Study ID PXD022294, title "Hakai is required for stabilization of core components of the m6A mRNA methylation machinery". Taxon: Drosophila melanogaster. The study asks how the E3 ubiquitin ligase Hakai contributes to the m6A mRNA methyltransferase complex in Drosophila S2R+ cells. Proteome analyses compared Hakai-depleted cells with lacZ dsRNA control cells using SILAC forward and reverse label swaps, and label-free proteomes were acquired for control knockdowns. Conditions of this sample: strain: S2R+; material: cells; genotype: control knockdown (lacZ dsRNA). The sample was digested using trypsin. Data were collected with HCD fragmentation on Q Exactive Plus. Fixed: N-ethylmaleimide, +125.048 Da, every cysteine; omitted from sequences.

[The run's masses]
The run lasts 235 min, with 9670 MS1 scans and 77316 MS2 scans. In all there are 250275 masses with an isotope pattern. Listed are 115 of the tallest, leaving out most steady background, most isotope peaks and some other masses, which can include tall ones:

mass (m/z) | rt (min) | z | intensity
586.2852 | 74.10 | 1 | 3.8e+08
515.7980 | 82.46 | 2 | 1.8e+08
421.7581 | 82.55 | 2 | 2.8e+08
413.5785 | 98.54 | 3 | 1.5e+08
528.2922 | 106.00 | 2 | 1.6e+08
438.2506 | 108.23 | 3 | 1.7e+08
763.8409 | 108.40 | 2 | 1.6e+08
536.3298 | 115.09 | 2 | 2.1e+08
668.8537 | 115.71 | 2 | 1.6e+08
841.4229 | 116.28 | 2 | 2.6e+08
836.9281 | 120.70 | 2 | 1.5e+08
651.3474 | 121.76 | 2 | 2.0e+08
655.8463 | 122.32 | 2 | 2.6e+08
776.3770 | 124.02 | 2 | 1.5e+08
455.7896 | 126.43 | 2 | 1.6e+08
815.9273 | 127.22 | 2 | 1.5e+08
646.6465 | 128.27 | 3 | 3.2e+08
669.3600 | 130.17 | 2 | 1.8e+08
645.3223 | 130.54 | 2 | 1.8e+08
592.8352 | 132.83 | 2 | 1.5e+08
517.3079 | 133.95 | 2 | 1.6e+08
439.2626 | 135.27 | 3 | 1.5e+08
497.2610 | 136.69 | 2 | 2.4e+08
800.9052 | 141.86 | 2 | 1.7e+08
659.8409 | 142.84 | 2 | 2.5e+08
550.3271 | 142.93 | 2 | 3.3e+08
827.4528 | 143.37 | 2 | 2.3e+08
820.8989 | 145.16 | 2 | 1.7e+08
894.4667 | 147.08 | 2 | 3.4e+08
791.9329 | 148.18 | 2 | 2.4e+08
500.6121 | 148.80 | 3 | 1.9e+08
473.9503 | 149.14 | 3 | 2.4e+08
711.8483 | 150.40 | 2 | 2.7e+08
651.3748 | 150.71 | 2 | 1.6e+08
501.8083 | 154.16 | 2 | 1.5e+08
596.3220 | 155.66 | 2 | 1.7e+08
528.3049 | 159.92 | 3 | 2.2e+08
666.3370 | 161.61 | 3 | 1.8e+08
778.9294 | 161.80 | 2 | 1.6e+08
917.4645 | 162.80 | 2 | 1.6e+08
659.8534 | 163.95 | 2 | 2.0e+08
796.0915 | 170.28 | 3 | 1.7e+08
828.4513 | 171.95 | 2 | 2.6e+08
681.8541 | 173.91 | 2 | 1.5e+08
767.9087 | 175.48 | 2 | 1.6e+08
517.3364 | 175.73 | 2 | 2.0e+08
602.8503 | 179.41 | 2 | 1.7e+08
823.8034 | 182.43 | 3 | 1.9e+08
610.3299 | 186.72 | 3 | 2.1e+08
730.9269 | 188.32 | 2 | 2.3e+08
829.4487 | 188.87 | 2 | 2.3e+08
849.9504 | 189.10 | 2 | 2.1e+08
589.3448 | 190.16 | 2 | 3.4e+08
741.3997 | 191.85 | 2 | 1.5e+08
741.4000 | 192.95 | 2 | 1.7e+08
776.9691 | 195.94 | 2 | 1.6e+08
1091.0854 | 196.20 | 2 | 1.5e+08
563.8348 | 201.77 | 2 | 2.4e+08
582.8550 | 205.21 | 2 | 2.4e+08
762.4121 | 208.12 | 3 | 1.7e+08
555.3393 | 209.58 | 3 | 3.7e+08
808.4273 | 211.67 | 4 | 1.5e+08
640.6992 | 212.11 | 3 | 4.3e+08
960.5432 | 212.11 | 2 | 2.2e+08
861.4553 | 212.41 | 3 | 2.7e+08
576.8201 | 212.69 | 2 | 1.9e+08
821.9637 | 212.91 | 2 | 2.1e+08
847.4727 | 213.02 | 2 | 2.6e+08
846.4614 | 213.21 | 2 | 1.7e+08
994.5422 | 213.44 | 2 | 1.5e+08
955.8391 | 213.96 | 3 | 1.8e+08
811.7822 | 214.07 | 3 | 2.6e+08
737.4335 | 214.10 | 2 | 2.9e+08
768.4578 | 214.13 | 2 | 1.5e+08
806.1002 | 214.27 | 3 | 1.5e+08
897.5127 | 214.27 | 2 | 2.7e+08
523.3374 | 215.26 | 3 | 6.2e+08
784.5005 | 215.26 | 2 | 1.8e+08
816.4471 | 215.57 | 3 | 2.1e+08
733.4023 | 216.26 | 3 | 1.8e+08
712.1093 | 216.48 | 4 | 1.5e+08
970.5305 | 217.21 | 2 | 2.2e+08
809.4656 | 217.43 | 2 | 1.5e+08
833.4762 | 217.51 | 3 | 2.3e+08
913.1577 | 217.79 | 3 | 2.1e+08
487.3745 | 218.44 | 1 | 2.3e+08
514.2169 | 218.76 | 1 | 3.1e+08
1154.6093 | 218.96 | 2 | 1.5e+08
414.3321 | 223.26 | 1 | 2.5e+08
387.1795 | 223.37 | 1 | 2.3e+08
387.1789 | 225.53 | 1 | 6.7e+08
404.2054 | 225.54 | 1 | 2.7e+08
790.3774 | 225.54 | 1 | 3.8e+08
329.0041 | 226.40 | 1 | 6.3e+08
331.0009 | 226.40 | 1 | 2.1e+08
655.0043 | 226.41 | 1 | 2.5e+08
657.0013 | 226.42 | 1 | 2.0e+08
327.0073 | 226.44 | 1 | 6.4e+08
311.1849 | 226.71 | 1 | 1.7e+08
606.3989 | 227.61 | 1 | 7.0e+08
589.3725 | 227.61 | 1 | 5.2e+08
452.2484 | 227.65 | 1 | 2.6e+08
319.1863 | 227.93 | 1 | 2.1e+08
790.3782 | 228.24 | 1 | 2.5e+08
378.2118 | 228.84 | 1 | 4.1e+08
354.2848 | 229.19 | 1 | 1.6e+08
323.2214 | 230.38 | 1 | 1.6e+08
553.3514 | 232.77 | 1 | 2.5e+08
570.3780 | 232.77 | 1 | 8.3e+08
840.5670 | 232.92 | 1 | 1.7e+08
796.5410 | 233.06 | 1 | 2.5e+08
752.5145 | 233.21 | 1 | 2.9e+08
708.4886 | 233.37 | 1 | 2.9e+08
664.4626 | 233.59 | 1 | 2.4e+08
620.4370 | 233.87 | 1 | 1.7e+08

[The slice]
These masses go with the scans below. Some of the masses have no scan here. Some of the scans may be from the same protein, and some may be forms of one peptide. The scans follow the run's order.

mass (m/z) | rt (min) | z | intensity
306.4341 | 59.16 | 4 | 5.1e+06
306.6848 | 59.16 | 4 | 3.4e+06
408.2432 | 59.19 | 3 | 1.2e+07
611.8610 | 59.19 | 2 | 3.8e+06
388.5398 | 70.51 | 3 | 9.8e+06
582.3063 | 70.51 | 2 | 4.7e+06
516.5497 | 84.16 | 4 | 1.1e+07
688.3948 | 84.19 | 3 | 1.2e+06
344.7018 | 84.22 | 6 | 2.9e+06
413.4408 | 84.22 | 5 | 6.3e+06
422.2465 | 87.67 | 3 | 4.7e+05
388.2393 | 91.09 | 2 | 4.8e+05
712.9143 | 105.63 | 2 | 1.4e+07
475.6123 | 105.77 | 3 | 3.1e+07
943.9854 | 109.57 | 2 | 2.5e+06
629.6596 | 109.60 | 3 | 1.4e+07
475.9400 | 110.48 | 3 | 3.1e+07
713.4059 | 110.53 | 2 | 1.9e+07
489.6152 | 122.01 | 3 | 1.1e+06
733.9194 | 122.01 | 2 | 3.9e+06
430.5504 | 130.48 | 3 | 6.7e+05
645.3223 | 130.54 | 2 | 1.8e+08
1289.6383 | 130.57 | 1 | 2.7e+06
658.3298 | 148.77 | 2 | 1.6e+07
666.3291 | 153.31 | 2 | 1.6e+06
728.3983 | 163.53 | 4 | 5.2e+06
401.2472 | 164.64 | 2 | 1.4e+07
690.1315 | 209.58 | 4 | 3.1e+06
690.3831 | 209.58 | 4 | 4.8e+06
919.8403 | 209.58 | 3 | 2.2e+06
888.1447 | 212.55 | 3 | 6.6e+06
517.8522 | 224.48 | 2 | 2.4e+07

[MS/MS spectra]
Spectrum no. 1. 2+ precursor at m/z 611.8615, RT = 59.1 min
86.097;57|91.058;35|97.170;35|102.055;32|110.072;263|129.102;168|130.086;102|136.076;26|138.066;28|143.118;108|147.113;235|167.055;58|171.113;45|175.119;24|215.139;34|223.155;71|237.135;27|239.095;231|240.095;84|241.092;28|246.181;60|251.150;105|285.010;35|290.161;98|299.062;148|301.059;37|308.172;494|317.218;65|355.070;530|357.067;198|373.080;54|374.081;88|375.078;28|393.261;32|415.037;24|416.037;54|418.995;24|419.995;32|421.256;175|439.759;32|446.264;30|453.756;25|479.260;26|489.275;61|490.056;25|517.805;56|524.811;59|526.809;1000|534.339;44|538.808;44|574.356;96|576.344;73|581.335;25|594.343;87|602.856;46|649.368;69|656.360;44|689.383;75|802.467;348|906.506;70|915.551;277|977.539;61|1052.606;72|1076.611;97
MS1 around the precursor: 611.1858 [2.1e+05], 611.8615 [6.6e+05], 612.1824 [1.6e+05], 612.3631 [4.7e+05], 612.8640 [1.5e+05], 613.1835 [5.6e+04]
Peak assignments:
147.113,y1
246.181,y2
317.218,y3
446.264,y4
574.356,y5
689.383,y6
802.467,y7
915.551,y8
1052.606,y9
526.809,y9++
576.344,y10++
171.113,b2
308.172,b3
421.256,b4
534.339,b5
649.368,b6
906.506,b8
453.756,b8++
977.539,b9
489.275,b9++
1076.611,b10
538.808,b10++
129.102,y1-H2O
130.086,y1-NH3
517.805,y9-H2O++
290.161,b3-H2O
143.118,a2
393.261,a4
602.856,prec-H2O++
223.155,int(HI-CO)
237.135,int(VH)
251.150,int(HI)
479.260,int(HILD)
86.097,imm. L/I
102.055,imm. E
110.072,imm. H
Match: AVHILDKEAVK
Posterior probability: 99%

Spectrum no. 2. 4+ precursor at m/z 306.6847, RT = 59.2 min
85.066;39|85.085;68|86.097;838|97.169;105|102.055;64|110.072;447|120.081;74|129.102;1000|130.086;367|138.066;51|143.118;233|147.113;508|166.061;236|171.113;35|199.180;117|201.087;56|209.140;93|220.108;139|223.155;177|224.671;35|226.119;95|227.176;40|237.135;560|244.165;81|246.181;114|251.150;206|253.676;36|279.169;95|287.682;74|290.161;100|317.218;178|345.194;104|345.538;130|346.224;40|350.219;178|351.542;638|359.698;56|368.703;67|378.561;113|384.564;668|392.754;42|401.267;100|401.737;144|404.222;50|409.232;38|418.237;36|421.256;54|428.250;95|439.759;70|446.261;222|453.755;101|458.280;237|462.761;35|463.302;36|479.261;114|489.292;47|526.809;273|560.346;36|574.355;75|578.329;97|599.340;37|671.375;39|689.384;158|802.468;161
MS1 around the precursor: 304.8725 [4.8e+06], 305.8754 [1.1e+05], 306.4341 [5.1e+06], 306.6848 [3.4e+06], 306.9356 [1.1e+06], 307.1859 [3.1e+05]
Peak assignments:
147.113,y1
246.181,y2
317.218,y3
446.261,y4
574.355,y5
287.682,y5++
689.384,y6
345.194,y6++
802.468,y7
401.737,y7++
458.280,y8++
526.809,y9++
351.542,y9+++
384.564,y10+++
171.113,b2
421.256,b4
453.755,b8++
129.102,y1-H2O
130.086,y1-NH3
428.250,y4-H2O
279.169,y5-NH3++
671.375,y6-H2O
290.161,b3-H2O
143.118,a2
199.180,int(IL-CO)
201.087,int(EA)
209.140,int(VH-CO)
223.155,int(HI-CO)
227.176,int(IL)
237.135,int(VH)
251.150,int(HI)
350.219,int(VHI)
463.302,int(VHIL)
479.261,int(HILD)
86.097,imm. L/I
102.055,imm. E
110.072,imm. H
Match: AVHILDKEAVK at M+1
Posterior probability: 99%

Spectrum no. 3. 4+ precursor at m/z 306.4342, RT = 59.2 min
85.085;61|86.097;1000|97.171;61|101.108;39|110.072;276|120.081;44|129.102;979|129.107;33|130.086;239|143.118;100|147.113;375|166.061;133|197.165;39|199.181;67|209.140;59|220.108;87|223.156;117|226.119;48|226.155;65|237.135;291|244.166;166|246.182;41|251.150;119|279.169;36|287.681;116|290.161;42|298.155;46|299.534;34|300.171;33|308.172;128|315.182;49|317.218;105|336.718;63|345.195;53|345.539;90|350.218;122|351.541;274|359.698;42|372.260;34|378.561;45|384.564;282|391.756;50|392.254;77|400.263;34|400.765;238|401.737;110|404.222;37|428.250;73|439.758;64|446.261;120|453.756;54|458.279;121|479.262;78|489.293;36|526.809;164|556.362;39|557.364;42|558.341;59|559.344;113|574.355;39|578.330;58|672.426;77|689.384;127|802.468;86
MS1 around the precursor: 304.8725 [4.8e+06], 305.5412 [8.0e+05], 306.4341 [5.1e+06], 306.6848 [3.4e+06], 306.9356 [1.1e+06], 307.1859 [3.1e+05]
Same neutral mass as scan 1, in a different charge state and at about the same time. Shared peaks include that scan's y1, y2, y3, y4, y5, y6, y7 and y9++.
Peak assignments:
147.113,y1
246.182,y2
317.218,y3
446.261,y4
574.355,y5
287.681,y5++
689.384,y6
345.195,y6++
802.468,y7
401.737,y7++
458.279,y8++
526.809,y9++
351.541,y9+++
384.564,y10+++
308.172,b3
453.756,b8++
129.102,y1-H2O
130.086,y1-NH3
428.250,y4-H2O
279.169,y5-NH3++
290.161,b3-H2O
143.118,a2
209.140,int(VH-CO)
223.156,int(HI-CO)
237.135,int(VH)
251.150,int(HI)
350.218,int(VHI)
479.262,int(HILD)
86.097,imm. L/I
101.108,imm. K
110.072,imm. H
Match: AVHILDKEAVK
Posterior probability: 99%

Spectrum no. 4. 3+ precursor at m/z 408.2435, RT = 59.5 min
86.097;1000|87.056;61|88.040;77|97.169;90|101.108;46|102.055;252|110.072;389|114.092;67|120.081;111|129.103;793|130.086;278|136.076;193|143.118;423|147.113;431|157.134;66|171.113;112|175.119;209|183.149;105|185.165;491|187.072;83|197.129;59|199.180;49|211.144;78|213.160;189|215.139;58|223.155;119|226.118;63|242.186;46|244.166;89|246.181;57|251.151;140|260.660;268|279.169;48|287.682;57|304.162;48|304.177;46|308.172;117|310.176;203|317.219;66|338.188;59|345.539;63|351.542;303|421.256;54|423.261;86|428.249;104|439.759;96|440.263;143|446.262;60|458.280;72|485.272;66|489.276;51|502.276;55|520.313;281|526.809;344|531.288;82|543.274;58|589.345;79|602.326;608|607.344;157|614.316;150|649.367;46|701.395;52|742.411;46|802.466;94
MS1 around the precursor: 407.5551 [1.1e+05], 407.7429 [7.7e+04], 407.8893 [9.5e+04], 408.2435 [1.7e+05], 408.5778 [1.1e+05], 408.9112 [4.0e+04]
Same neutral mass as scan 1, in a different charge state and at about the same time. The peaks in common include that scan's b6, b9++, y1, y2, y3, y4, y7 and y9++.
Peak assignments:
147.113,y1
246.181,y2
317.219,y3
446.262,y4
287.682,y5++
802.466,y7
458.280,y8++
526.809,y9++
351.542,y9+++
171.113,b2
308.172,b3
421.256,b4
649.367,b6
489.276,b9++
129.103,y1-H2O
130.086,y1-NH3
428.249,y4-H2O
279.169,y5-NH3++
143.118,a2
86.097,imm. L/I
88.040,imm. D
101.108,imm. K
102.055,imm. E
110.072,imm. H
Match: AVHILDKEAVK
Posterior probability: 99%

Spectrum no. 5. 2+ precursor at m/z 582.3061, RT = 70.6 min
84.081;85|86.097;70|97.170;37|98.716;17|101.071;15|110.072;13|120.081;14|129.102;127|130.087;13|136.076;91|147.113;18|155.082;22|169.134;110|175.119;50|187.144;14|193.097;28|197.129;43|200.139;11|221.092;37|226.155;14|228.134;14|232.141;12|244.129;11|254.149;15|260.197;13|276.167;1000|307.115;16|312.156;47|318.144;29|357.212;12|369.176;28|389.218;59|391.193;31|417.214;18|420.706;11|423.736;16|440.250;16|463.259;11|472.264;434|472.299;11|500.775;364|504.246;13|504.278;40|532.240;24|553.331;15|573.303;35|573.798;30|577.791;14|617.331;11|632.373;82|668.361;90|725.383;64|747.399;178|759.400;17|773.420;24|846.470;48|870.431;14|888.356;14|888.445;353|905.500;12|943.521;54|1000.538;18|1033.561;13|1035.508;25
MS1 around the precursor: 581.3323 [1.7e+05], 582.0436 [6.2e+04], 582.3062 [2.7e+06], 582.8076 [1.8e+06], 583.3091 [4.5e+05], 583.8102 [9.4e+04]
Peak assignments:
175.119,y1
276.167,y2
391.193,y3
504.278,y4
632.373,y5
747.399,y6
846.470,y7
423.736,y7++
943.521,y8
472.264,y8++
1000.538,y9
500.775,y9++
221.092,b2
318.144,b3
417.214,b4
532.240,b5
773.420,b7
888.445,b8
463.259,y8-H2O++
870.431,b8-H2O
193.097,a2
389.218,a4
504.246,a5
573.303,prec-H2O++
573.798,prec-NH3++
155.082,int(GP)
169.134,int(PV-CO)
197.129,int(PV)
244.129,int(DK)
254.149,int(GPV)
312.156,int(PVD)
357.212,int(DKL)
369.176,int(GPVD)
440.250,int(PVDK)
553.331,int(PVDKL)
668.361,int(PVDKLD)
84.081,imm. K-NH3
86.097,imm. L/I
136.076,imm. Y
Match: YGPVDKLDTR
Posterior probability: 99%

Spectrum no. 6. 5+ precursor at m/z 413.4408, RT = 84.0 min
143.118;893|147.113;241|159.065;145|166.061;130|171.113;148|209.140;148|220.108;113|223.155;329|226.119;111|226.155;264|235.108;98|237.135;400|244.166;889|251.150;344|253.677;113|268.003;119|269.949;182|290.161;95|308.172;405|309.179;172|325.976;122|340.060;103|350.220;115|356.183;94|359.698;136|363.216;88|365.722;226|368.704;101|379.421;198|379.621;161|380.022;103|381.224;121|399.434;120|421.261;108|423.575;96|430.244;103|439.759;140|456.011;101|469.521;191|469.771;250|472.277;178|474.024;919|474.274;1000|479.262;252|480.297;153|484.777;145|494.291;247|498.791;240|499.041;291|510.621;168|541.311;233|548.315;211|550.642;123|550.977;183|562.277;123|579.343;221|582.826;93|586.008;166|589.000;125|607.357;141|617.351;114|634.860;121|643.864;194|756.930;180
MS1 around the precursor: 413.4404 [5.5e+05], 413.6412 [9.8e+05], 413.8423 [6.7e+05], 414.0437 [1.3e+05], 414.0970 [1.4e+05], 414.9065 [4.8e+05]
Compared with scan 4, this peptide measures about 840.46 Da heavier. Shared peaks include that scan's b2, b3, b4 and y1.
Peak assignments:
147.113,y1
244.166,y2
381.224,y3
480.297,y4
617.351,y5
309.179,y5++
365.722,y6++
430.244,y7++
494.291,y8++
579.343,y10++
643.864,y11++
472.277,y12+++
510.621,y13+++
548.315,y14+++
586.008,y15+++
379.421,y16^5
171.113,b2
308.172,b3
421.261,b4
226.155,y2-H2O
363.216,y3-H2O
634.860,y11-H2O++
290.161,b3-H2O
143.118,a2
350.220,int(VHI)
479.262,int(HILD)
379.621,y16^5 M+1
Match: AVHILDKEAVKEIHVHPK
Posterior probability: 99%

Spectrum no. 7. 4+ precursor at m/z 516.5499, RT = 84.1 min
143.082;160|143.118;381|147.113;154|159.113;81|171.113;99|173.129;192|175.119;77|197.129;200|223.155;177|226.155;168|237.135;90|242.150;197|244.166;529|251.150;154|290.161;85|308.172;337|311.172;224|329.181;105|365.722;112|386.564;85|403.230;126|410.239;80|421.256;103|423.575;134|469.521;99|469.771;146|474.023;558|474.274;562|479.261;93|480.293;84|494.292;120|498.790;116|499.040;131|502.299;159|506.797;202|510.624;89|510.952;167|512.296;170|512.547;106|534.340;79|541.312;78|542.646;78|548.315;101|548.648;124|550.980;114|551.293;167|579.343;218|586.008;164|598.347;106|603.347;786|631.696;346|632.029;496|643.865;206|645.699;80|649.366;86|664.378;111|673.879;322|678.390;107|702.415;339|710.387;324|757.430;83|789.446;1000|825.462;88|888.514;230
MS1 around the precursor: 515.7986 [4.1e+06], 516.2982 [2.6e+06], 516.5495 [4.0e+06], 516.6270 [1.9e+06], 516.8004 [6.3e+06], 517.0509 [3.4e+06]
The same neutral mass as scan 6, at another charge and at about the same time. The peaks in common include scan 6's y4, y6++, y8++, y10++, y11++, y13+++, y14+++ and y15+++.
Peak assignments:
147.113,y1
244.166,y2
480.293,y4
365.722,y6++
494.292,y8++
579.343,y10++
386.564,y10+++
643.865,y11++
510.624,y13+++
548.315,y14+++
586.008,y15+++
631.696,y16+++
474.023,y16++++
498.790,y17++++
171.113,b2
308.172,b3
421.256,b4
534.340,b5
649.366,b6
226.155,y2-H2O
290.161,b3-H2O
143.118,a2
512.296,prec-NH3++++
479.261,int(HILD)
474.274,y16++++ M+1
499.040,y17++++ M+1
512.547,prec-NH3++++ M+1
548.648,y14+++ M+1
632.029,y16+++ M+1
Match: AVHILDKEAVKEIHVHPK
Posterior probability: 99%
Likely interfering peptide: AAVSVTVVER (2+), giving b2 143.082, y1 175.119, b3 242.150, b4 329.181, y3 403.230, y4 502.299, y5 603.347, y6 702.415, y7 789.446, y8 888.514

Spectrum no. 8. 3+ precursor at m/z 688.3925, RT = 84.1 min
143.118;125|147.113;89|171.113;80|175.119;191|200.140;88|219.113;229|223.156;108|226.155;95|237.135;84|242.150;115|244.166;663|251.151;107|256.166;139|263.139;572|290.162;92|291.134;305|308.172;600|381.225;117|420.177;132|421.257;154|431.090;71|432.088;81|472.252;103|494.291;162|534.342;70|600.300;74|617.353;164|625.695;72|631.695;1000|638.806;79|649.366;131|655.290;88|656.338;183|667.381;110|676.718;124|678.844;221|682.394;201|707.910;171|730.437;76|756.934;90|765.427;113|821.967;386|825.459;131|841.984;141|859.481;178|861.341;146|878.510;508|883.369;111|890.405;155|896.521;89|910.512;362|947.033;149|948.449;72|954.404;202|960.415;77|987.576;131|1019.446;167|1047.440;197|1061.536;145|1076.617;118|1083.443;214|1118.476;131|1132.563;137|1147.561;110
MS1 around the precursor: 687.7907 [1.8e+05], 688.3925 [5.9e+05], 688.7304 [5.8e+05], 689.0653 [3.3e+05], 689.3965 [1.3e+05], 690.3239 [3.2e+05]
Same neutral mass as scan 6, in a different charge state and at about the same time. Shared peaks include that scan's b2, b3, b4, y1, y2, y3, y5 and y8++.
Peak assignments:
147.113,y1
244.166,y2
381.225,y3
617.353,y5
730.437,y6
859.481,y7
987.576,y8
494.291,y8++
707.910,y12++
765.427,y13++
821.967,y14++
878.510,y15++
947.033,y16++
631.695,y16+++
171.113,b2
308.172,b3
421.257,b4
534.342,b5
649.366,b6
1076.617,b10
667.381,b12++
841.984,b15++
910.512,b16++
226.155,y2-H2O
290.162,b3-H2O
143.118,a2
682.394,prec-H2O+++
223.156,int(HI-CO)
237.135,int(VH)
251.151,int(HI)
Match: AVHILDKEAVKEIHVHPK
Posterior probability: 90%

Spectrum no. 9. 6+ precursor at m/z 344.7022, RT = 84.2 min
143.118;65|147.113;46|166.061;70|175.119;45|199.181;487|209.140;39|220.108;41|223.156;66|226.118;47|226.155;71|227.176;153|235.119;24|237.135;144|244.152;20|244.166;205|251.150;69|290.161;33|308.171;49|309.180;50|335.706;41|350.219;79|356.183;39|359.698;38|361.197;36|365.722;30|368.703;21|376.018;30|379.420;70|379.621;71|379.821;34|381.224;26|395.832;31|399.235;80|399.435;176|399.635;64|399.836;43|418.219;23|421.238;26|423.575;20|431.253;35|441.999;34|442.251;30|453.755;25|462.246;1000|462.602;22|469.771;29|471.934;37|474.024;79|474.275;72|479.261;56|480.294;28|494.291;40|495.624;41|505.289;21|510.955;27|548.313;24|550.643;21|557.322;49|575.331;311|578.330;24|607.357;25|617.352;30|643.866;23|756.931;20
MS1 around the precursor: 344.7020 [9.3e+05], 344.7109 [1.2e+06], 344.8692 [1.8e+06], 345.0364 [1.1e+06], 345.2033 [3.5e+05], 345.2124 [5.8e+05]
Same neutral mass as scan 7, in a different charge state and at about the same time. Shared peaks include scan 7's b3, y1, y2, y4, y6++, y8++, y11++ and y14+++.
Peak assignments:
147.113,y1
244.166,y2
381.224,y3
480.294,y4
617.352,y5
309.180,y5++
365.722,y6++
244.152,y6+++
494.291,y8++
643.866,y11++
548.313,y14+++
308.171,b3
453.755,b8++
226.155,y2-H2O
421.238,y7-H2O++
290.161,b3-H2O
143.118,a2
Match: AVHILDKEAVKEIHVHPK
Posterior probability: 99%

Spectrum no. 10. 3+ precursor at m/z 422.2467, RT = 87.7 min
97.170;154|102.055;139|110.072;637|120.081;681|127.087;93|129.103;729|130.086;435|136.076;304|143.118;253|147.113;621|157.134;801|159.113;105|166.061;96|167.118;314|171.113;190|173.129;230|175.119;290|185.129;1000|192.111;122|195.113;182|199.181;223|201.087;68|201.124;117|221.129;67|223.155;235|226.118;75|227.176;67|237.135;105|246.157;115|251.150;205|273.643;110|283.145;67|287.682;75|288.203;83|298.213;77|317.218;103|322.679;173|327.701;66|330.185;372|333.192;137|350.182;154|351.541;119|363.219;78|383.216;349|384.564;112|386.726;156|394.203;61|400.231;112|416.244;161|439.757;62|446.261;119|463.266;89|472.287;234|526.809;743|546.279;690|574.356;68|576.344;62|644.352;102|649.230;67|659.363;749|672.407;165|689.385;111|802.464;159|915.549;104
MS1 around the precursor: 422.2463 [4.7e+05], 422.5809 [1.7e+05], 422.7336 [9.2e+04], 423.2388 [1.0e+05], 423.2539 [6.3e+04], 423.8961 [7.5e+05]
Relative to scan 4, the neutral mass is about 42.01 Da heavier. Recurring here: that scan's y1, y3, y4, y5++, y7, y9++ and y9+++. Moved by the same mass: scan 4's b3 to 350.182, b4 to 463.266.
Peak assignments:
147.113,y1
317.218,y3
159.113,y3++
446.261,y4
574.356,y5
287.682,y5++
689.385,y6
802.464,y7
915.549,y8
526.809,y9++
351.541,y9+++
384.564,y10+++
350.182,b3
463.266,b4
129.103,y1-H2O
130.086,y1-NH3
195.113,b2-H2O
185.129,a2
416.244,prec-H2O+++
102.055,imm. E
110.072,imm. H
Match: [Acetyl]-AVHILDKEAVK
Posterior probability: 80%

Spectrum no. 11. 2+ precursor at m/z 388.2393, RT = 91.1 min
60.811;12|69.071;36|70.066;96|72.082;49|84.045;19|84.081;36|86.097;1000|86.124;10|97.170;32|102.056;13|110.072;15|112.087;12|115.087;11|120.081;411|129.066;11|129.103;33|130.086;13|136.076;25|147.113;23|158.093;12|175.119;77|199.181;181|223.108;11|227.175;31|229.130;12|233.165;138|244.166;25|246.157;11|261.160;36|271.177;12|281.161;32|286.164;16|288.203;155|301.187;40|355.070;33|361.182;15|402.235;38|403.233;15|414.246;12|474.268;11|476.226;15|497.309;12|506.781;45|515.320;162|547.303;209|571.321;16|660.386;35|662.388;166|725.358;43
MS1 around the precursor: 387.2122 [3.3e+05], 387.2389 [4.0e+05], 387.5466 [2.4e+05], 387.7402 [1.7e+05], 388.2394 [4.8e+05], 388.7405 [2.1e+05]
Peak assignments:
147.113,y1
244.166,y2
301.187,y3
402.235,y4
515.320,y5
662.388,y6
261.160,b2
129.103,y1-H2O
130.086,y1-NH3
497.309,y5-H2O
233.165,a2
70.066,imm. P
84.081,imm. K-NH3
86.097,imm. L/I
120.081,imm. F
Match: IFLTGPK
Posterior probability: 99%
Likely interfering peptide: FGDRIPADIR (3+), giving y1 175.119, y2 288.203, y3 403.233, y4 474.268, b4 476.226, y5 571.321

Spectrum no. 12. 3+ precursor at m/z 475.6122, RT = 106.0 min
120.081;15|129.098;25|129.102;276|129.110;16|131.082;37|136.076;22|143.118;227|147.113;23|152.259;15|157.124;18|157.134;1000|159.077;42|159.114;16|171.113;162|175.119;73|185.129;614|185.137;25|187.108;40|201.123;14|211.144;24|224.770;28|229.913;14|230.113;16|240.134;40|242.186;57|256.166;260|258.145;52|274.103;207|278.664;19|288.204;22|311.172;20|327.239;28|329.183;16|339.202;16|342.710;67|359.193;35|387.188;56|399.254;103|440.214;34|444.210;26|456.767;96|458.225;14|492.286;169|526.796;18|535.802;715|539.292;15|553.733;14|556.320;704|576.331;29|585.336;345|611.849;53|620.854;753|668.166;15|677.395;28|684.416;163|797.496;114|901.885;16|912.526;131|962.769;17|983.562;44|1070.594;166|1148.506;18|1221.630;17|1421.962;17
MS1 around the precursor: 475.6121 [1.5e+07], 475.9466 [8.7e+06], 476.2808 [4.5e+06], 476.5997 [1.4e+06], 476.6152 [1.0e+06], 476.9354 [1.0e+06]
Peak assignments:
175.119,y1
288.204,y2
556.320,y5
278.664,y5++
684.416,y6
342.710,y6++
797.496,y7
399.254,y7++
912.526,y8
456.767,y8++
983.562,y9
492.286,y9++
1070.594,y10
535.802,y10++
585.336,y11++
620.854,y12++
677.395,y13++
185.129,b2
256.166,b3
539.292,y5-NH3
526.796,y10-H2O++
576.331,y11-H2O++
611.849,y12-H2O++
157.134,a2
131.082,int(SA-CO)
143.118,int(AV-CO)
159.077,int(SA)
159.114,int(VS-CO)
171.113,int(AV)
187.108,int(VS)
240.134,int(AVS-H2O)
242.186,int(LK)
258.145,int(AVS)
274.103,int(SAD)
329.183,int(AVSA)
387.188,int(SADL)
Match: ALAVSADLKPNGIR
Posterior probability: 99%

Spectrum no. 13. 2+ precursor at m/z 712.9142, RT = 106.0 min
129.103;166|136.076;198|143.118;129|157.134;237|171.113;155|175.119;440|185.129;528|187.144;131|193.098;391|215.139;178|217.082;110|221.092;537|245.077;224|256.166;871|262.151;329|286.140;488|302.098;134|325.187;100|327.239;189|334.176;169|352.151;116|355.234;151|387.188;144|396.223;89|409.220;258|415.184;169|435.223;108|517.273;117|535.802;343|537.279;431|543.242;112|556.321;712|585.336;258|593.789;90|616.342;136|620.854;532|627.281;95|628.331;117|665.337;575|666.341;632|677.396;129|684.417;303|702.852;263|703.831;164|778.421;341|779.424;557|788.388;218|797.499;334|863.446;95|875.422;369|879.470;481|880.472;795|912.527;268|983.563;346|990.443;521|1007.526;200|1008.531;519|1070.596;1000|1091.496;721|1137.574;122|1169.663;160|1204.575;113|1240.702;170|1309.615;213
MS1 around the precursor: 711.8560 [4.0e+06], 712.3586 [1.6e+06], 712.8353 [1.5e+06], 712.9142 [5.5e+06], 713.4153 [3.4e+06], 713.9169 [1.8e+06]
The same neutral mass as scan 12, at another charge and at about the same time. Shared peaks include that scan's y7, y8, y9, y10, y10++, y11++, y12++ and y13++.
Peak assignments:
175.119,y1
556.321,y5
684.417,y6
797.499,y7
912.527,y8
983.563,y9
1070.596,y10
535.802,y10++
1169.663,y11
585.336,y11++
1240.702,y12
620.854,y12++
677.396,y13++
185.129,b2
256.166,b3
355.234,b4
628.331,b7
157.134,a2
327.239,a4
387.188,int(SADL)
Match: ALAVSADLKPNGIR
Posterior probability: 99%
Likely interfering peptide: LGDEQTLQQFSR (2+), giving b2 171.113, y2 262.151, b3 286.140, y3 409.220, b4 415.184, y4 537.279, b5 543.242, y5 665.337, y6 778.421, y7 879.470, y8 1007.526

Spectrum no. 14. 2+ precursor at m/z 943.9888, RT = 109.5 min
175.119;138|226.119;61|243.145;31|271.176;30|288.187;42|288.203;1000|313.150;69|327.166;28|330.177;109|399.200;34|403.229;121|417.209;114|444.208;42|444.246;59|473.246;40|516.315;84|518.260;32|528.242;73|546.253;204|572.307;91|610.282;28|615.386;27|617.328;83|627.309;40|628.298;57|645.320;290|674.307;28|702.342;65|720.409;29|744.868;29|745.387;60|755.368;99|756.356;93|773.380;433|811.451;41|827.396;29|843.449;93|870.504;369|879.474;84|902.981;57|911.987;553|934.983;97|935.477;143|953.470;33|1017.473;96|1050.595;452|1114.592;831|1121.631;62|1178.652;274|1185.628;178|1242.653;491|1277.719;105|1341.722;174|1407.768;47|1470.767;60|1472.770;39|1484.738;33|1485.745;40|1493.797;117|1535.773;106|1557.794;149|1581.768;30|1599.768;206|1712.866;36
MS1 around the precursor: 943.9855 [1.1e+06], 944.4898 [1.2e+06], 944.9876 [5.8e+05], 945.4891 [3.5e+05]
Peak assignments:
175.119,y1
288.203,y2
403.229,y3
516.315,y4
615.386,y5
870.504,y8
1114.592,y10
1185.628,y11
1242.653,y12
1341.722,y13
1470.767,y14
1557.794,y15
843.449,y16++
330.177,b3
417.209,b4
546.253,b5
645.320,b6
702.342,b7
773.380,b8
1017.473,b10
1484.738,b15
1599.768,b16
1712.866,b17
271.176,y2-NH3
1050.595,y10-CH4SO
1121.631,y11-CH4SO
1178.652,y12-CH4SO
1277.719,y13-CH4SO
1493.797,y15-CH4SO
811.451,y16-CH4SO++
313.150,b3-NH3
399.200,b4-H2O
528.242,b5-H2O
627.309,b6-H2O
628.298,b6-NH3
755.368,b8-H2O
756.356,b8-NH3
953.470,b10-CH4SO
1535.773,b16-CH4SO
1581.768,b16-H2O
518.260,a5
617.328,a6
745.387,a8
911.987,prec-CH4SO++
934.983,prec-H2O++
935.477,prec-NH3++
226.119,int(GAP)
243.145,int(NK)
444.246,int(KSEV)
1485.745,b15 M+1
Match: SNKSEVGAPM[Oxidation]PGTVIDIR
Posterior probability: 99%

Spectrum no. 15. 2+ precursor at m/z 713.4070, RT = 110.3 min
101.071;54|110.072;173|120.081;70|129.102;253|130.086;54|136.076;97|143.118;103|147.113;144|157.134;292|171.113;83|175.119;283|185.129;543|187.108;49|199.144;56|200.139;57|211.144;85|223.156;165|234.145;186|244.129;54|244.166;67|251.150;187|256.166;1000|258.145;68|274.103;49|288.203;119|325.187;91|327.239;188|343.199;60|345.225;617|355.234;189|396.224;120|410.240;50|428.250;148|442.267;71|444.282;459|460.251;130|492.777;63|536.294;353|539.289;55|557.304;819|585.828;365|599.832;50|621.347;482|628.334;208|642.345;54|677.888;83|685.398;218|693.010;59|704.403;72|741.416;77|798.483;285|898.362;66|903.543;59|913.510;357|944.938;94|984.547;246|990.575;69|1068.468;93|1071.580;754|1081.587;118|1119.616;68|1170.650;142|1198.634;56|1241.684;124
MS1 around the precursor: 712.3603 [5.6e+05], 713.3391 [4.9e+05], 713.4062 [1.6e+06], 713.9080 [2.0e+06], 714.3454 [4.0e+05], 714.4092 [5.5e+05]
Against scan 12, the neutral mass is about 0.98 Da heavier. Shared peaks include that scan's b2, b3, y1 and y2. Moved by the same mass: scan 12's y5 to 557.304, y6 to 685.398, y7 to 798.483, y8 to 913.510, y9 to 984.547.
Peak assignments:
175.119,y1
288.203,y2
345.225,y3
460.251,y4
557.304,y5
685.398,y6
798.483,y7
913.510,y8
984.547,y9
492.777,y9++
1071.580,y10
536.294,y10++
1170.650,y11
585.828,y11++
1241.684,y12
621.347,y12++
677.888,y13++
185.129,b2
256.166,b3
355.234,b4
442.267,b5
628.334,b7
741.416,b8
1081.587,b11
157.134,a2
327.239,a4
704.403,prec-H2O++
143.118,int(AV-CO)
171.113,int(AV)
187.108,int(VS)
258.145,int(AVS)
274.103,int(SAD)
428.250,int(ADLK)
Match: ALAVSADLKPN[Deamidated]GIR
Posterior probability: 99%

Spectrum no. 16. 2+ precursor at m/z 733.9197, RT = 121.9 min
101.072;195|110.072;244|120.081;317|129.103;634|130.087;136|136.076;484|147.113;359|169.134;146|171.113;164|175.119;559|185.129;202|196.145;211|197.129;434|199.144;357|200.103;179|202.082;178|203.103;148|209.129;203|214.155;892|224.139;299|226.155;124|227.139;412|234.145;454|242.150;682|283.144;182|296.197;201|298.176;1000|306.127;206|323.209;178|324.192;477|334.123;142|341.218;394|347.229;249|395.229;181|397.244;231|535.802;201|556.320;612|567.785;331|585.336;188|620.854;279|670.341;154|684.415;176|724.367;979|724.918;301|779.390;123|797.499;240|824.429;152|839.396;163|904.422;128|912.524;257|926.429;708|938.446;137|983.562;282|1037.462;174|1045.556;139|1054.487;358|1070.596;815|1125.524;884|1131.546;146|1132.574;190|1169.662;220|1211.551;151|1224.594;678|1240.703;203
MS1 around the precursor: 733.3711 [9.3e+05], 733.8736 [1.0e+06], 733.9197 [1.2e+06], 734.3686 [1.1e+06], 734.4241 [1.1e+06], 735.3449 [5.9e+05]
Against scan 12, this peptide measures about 42.01 Da heavier. Shared peaks include that scan's y6, y7, y8, y9, y10, y10++, y11++ and y12++. Shifted by that mass: that scan's b2 to 227.139, b3 to 298.176.
Peak assignments:
175.119,y1
556.320,y5
684.415,y6
797.499,y7
912.524,y8
983.562,y9
1070.596,y10
535.802,y10++
1169.662,y11
585.336,y11++
1240.703,y12
620.854,y12++
227.139,b2
298.176,b3
397.244,b4
670.341,b7
209.129,b2-H2O
199.144,a2
724.918,prec-H2O++
Match: [Acetyl]-ALAVSADLKPNGIR
Posterior probability: 85%

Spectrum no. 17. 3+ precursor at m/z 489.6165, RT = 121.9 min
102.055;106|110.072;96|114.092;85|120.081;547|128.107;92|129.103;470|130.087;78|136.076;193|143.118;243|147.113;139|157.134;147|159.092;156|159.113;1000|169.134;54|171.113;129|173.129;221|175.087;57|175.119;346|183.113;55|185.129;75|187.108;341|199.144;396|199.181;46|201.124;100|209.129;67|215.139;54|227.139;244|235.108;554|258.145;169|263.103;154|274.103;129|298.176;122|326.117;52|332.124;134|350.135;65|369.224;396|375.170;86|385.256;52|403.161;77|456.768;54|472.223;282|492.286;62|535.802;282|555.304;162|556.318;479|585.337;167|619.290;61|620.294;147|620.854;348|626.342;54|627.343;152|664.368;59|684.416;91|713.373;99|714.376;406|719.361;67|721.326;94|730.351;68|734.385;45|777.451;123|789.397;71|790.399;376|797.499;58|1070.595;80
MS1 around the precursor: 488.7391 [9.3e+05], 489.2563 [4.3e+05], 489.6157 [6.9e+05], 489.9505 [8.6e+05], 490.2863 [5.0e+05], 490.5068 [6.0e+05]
The same neutral mass as scan 16, at another charge and at about the same time. Recurring here: that scan's y1, y5, y6, y7, y10, y10++, y11++ and y12++.
Peak assignments:
175.119,y1
556.318,y5
684.416,y6
797.499,y7
456.768,y8++
492.286,y9++
1070.595,y10
535.802,y10++
585.337,y11++
620.854,y12++
227.139,b2
298.176,b3
209.129,b2-H2O
199.144,a2
258.145,int(AVS)
274.103,int(SAD)
Match: [Acetyl]-ALAVSADLKPNGIR
Posterior probability: 70%

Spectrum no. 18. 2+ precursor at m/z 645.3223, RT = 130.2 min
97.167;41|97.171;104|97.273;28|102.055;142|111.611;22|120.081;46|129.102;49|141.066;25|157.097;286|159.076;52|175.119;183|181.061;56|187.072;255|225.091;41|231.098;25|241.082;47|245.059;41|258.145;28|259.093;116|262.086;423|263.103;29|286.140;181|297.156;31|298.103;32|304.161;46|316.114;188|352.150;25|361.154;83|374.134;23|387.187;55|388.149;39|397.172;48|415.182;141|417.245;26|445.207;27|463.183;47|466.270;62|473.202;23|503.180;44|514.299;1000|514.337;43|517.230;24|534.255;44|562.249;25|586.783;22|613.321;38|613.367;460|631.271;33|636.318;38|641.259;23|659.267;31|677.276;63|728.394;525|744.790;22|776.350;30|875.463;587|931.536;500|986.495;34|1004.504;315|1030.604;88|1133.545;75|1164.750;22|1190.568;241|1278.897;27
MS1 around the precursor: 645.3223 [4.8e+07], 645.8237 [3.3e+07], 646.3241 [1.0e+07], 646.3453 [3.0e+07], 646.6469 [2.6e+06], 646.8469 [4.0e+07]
Peak assignments:
175.119,y1
304.161,y2
417.245,y3
514.299,y4
613.367,y5
728.394,y6
875.463,y7
1004.504,y8
1133.545,y9
1190.568,y10
157.097,b2
286.140,b3
415.182,b4
562.249,b5
677.276,b6
776.350,b7
586.783,y10-H2O++
397.172,b4-H2O
659.267,b6-H2O
129.102,a2
258.145,a3
387.187,a4
534.255,a5
636.318,prec-H2O++
159.076,int(GE-CO)
187.072,int(GE)
231.098,int(EE-CO)
241.082,int(EE-H2O)
259.093,int(EE)
263.103,int(FD)
298.103,int(GEE-H2O)
316.114,int(GEE)
463.183,int(GEEF)
102.055,imm. E
120.081,imm. F
Match: VGEEFDVPLER
Posterior probability: 99%

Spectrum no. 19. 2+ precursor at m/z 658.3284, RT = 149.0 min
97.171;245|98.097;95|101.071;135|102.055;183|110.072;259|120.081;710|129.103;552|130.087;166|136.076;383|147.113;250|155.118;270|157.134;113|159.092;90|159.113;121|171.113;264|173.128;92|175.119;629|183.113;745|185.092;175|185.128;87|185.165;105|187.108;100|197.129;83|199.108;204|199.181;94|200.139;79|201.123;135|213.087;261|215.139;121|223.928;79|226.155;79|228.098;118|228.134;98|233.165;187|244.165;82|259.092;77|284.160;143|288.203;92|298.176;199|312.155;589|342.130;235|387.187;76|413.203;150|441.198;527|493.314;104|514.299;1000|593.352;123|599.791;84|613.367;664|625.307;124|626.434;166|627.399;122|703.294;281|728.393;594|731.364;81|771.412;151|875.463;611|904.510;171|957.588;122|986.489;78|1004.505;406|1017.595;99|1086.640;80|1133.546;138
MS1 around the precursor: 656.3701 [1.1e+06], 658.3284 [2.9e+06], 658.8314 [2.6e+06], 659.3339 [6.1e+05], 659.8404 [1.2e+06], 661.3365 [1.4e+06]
Against scan 18, the neutral mass is about 26.01 Da heavier. The peaks in common include scan 18's y1, y4, y5, y6, y7, y8 and y9. Moved by the same mass: scan 18's b2 to 183.113, b3 to 312.155, b4 to 441.198, b6 to 703.294.
Peak assignments:
175.119,y1
514.299,y4
613.367,y5
728.393,y6
875.463,y7
1004.505,y8
1133.546,y9
183.113,b2
312.155,b3
441.198,b4
703.294,b6
986.489,y8-H2O
98.097,a1
155.118,a2
284.160,a3
413.203,a4
197.129,int(VP)
259.092,int(EE)
102.055,imm. E
120.081,imm. F
Match: [Delta:H(2)C(2)]-VGEEFDVPLER
Posterior probability: 90%

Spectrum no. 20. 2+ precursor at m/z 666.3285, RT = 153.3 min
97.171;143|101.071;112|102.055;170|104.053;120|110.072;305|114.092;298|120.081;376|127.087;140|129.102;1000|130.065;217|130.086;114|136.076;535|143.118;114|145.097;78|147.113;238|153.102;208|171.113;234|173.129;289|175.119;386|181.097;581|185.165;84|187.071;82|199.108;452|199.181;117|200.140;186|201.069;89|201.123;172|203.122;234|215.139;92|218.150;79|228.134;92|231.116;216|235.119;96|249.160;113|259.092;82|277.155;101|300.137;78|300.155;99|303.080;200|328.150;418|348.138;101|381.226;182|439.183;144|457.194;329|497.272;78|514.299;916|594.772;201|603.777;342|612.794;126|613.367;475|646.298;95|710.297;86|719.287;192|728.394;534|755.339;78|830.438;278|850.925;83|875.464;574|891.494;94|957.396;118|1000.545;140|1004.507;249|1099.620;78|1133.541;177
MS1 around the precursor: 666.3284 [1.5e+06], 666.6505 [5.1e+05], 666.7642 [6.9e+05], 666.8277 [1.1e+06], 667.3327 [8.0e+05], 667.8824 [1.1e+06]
Compared with scan 18, this peptide measures about 42.01 Da heavier. The peaks in common include scan 18's y1, y4, y5, y6, y7, y8 and y9. Moved by the same mass: scan 18's b2 to 199.108, b3 to 328.150, b4 to 457.194, b6 to 719.287.
Peak assignments:
175.119,y1
514.299,y4
613.367,y5
728.394,y6
875.464,y7
1004.507,y8
1133.541,y9
199.108,b2
328.150,b3
457.194,b4
719.287,b6
497.272,y4-NH3
181.097,b2-H2O
439.183,b4-H2O
114.092,a1
171.113,a2
300.155,a3
187.071,int(GE)
259.092,int(EE)
102.055,imm. E
120.081,imm. F
Match: [Acetyl]-VGEEFDVPLER
Posterior probability: 90%

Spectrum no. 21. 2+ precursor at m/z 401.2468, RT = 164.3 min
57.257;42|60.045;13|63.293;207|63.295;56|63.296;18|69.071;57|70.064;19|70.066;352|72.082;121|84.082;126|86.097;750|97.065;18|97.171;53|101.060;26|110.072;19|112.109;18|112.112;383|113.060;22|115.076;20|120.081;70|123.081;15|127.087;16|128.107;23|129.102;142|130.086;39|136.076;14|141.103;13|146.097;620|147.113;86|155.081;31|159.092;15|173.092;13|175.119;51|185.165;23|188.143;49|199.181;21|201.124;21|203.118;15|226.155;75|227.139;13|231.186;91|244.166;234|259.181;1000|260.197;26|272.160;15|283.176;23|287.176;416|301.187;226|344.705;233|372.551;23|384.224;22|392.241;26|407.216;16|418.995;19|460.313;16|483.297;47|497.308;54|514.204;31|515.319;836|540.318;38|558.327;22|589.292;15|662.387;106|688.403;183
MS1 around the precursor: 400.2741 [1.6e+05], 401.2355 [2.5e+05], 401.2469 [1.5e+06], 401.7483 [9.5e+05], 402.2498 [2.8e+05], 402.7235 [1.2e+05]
Relative to scan 11, this peptide measures about 26.01 Da heavier. Shared peaks include scan 11's y1, y2, y3, y5 and y6. Moved by the same mass: scan 11's b2 to 287.176.
Peak assignments:
147.113,y1
244.166,y2
301.187,y3
515.319,y5
662.387,y6
287.176,b2
558.327,b5
129.102,y1-H2O
130.086,y1-NH3
226.155,y2-H2O
227.139,y2-NH3
283.176,y3-H2O
384.224,y4-H2O
497.308,y5-H2O
483.297,b4-H2O
540.318,b5-H2O
112.112,a1
259.181,a2
392.241,prec-H2O++
127.087,int(GP-CO)
155.081,int(GP)
272.160,int(LTG)
70.066,imm. P
84.082,imm. K-NH3
86.097,imm. L/I
120.081,imm. F
Match: [Delta:H(2)C(2)]-IFLTGPK
Posterior probability: 65%

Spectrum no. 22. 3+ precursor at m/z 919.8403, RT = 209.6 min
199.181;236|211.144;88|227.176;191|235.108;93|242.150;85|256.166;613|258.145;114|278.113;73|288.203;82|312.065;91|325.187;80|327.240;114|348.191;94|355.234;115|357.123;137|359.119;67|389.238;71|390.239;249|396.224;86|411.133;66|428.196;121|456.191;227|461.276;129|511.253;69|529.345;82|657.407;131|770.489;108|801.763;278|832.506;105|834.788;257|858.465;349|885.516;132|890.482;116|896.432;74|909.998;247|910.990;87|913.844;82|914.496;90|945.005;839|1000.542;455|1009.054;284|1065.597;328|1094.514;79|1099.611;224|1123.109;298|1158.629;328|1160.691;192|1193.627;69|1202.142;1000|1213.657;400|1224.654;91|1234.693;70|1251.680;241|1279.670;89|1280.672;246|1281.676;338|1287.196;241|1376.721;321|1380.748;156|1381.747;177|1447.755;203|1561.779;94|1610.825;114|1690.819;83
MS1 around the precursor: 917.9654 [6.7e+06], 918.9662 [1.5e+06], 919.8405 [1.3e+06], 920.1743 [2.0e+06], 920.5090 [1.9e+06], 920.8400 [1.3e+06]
Compared with scan 12, the neutral mass is about 1332.68 Da heavier. Shared peaks include scan 12's b3 and y2. Moved by the same mass, divided by the ion's charge: that scan's y5++ to 945.005 (y16++ here), y6++ to 1009.054 (y17++ here), y7++ to 1065.597 (y18++ here), y8++ to 1123.109 (y19++ here), y9++ to 1158.629 (y20++ here).
Peak assignments:
288.203,y2
945.005,y16++
1009.054,y17++
1065.597,y18++
1123.109,y19++
1158.629,y20++
1202.142,y21++
1251.680,y22++
834.788,y22+++
1287.196,y23++
858.465,y23+++
256.166,b3
355.234,b4
1000.542,y17-NH3++
1193.627,y21-NH3++
327.240,a4
913.844,prec-H2O+++
242.150,int(QL)
258.145,int(AVS)
Match: ALAVSADLKPNGIREVFFELNGQLR
Posterior probability: 90%

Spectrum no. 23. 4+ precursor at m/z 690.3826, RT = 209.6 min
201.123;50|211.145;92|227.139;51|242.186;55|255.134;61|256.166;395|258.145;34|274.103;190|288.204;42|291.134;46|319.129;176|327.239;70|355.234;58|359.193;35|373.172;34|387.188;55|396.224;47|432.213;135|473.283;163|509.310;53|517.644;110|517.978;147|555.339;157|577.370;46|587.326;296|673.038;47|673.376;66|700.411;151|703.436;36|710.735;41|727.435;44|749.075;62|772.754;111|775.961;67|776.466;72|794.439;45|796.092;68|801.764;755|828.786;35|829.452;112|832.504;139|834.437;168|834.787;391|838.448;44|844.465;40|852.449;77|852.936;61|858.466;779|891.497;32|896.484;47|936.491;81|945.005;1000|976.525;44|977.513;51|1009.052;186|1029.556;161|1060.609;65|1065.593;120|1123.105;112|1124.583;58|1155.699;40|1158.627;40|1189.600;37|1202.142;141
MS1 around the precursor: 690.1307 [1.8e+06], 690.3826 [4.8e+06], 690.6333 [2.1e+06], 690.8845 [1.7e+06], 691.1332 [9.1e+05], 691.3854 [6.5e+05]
Peak assignments:
288.204,y2
473.283,y4
587.326,y5
700.411,y6
829.452,y7
976.525,y8
896.484,y15++
945.005,y16++
1009.052,y17++
673.038,y17+++
1065.593,y18++
710.735,y18+++
1123.105,y19++
749.075,y19+++
1158.627,y20++
772.754,y20+++
1202.142,y21++
801.764,y21+++
834.787,y22+++
858.466,y23+++
256.166,b3
355.234,b4
891.497,b17++
1029.556,b19++
936.491,y16-NH3++
327.239,a4
242.186,int(LK)
258.145,int(AVS)
274.103,int(SAD)
373.172,int(VSAD)
387.188,int(SADL)
673.376,y17+++ M+1
Match: ALAVSADLKPNGIREVFFELNGQLR at M+1
Posterior probability: 99%

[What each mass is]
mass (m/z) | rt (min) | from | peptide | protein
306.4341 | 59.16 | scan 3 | AVHILDKEAVK | Pcb
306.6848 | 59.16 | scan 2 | AVHILDKEAVK at M+1 | Pcb
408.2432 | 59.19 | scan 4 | AVHILDKEAVK | Pcb
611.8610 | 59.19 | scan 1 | AVHILDKEAVK | Pcb
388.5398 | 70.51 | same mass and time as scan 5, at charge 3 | YGPVDKLDTR | Pcb
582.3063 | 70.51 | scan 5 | YGPVDKLDTR | Pcb
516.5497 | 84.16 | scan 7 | AVHILDKEAVKEIHVHPK | Pcb
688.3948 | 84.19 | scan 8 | AVHILDKEAVKEIHVHPK | Pcb
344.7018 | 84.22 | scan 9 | AVHILDKEAVKEIHVHPK | Pcb
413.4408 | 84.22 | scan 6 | AVHILDKEAVKEIHVHPK | Pcb
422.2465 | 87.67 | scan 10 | [Acetyl]-AVHILDKEAVK (uncertain) | Pcb, if the peptide is right
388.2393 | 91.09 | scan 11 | IFLTGPK | Pcb
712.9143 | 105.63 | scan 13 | ALAVSADLKPNGIR | Pcb
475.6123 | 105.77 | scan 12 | ALAVSADLKPNGIR | Pcb
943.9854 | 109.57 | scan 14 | SNKSEVGAPM[Oxidation]PGTVIDIR | Pcb
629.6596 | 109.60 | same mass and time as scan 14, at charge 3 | SNKSEVGAPM[Oxidation]PGTVIDIR | Pcb
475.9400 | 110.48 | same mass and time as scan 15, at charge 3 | ALAVSADLKPN[Deamidated]GIR | Pcb
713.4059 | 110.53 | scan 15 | ALAVSADLKPN[Deamidated]GIR | Pcb
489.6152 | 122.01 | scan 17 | [Acetyl]-ALAVSADLKPNGIR (uncertain) | Pcb, if the peptide is right
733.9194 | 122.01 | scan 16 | [Acetyl]-ALAVSADLKPNGIR | Pcb
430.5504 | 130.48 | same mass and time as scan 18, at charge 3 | VGEEFDVPLER | Pcb
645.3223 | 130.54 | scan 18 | VGEEFDVPLER | Pcb
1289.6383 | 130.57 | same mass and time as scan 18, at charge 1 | VGEEFDVPLER | Pcb
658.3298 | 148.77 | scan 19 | [Delta:H(2)C(2)]-VGEEFDVPLER | Pcb
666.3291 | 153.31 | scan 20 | [Acetyl]-VGEEFDVPLER | Pcb
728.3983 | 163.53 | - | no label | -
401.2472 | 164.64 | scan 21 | [Delta:H(2)C(2)]-IFLTGPK (uncertain) | Pcb, if the peptide is right
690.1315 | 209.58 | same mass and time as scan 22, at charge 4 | ALAVSADLKPNGIREVFFELNGQLR | Pcb
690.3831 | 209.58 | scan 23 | ALAVSADLKPNGIREVFFELNGQLR at M+1 | Pcb
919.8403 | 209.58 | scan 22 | ALAVSADLKPNGIREVFFELNGQLR | Pcb
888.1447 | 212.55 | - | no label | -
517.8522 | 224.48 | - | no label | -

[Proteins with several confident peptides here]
- Scans 1, 2, 3, 4, 5, 6, 7, 8, 9, 11, 12, 13, 14, 15, 16, 18, 19, 20, 22 and 23: 8 peptides of Pyruvate carboxylase (Pcb, Q0E9E2). These scans cover residues 1045-1072, 1080-1122 and 1126-1143 of its 1197 residues. Scans 10, 17 and 21 may belong here too.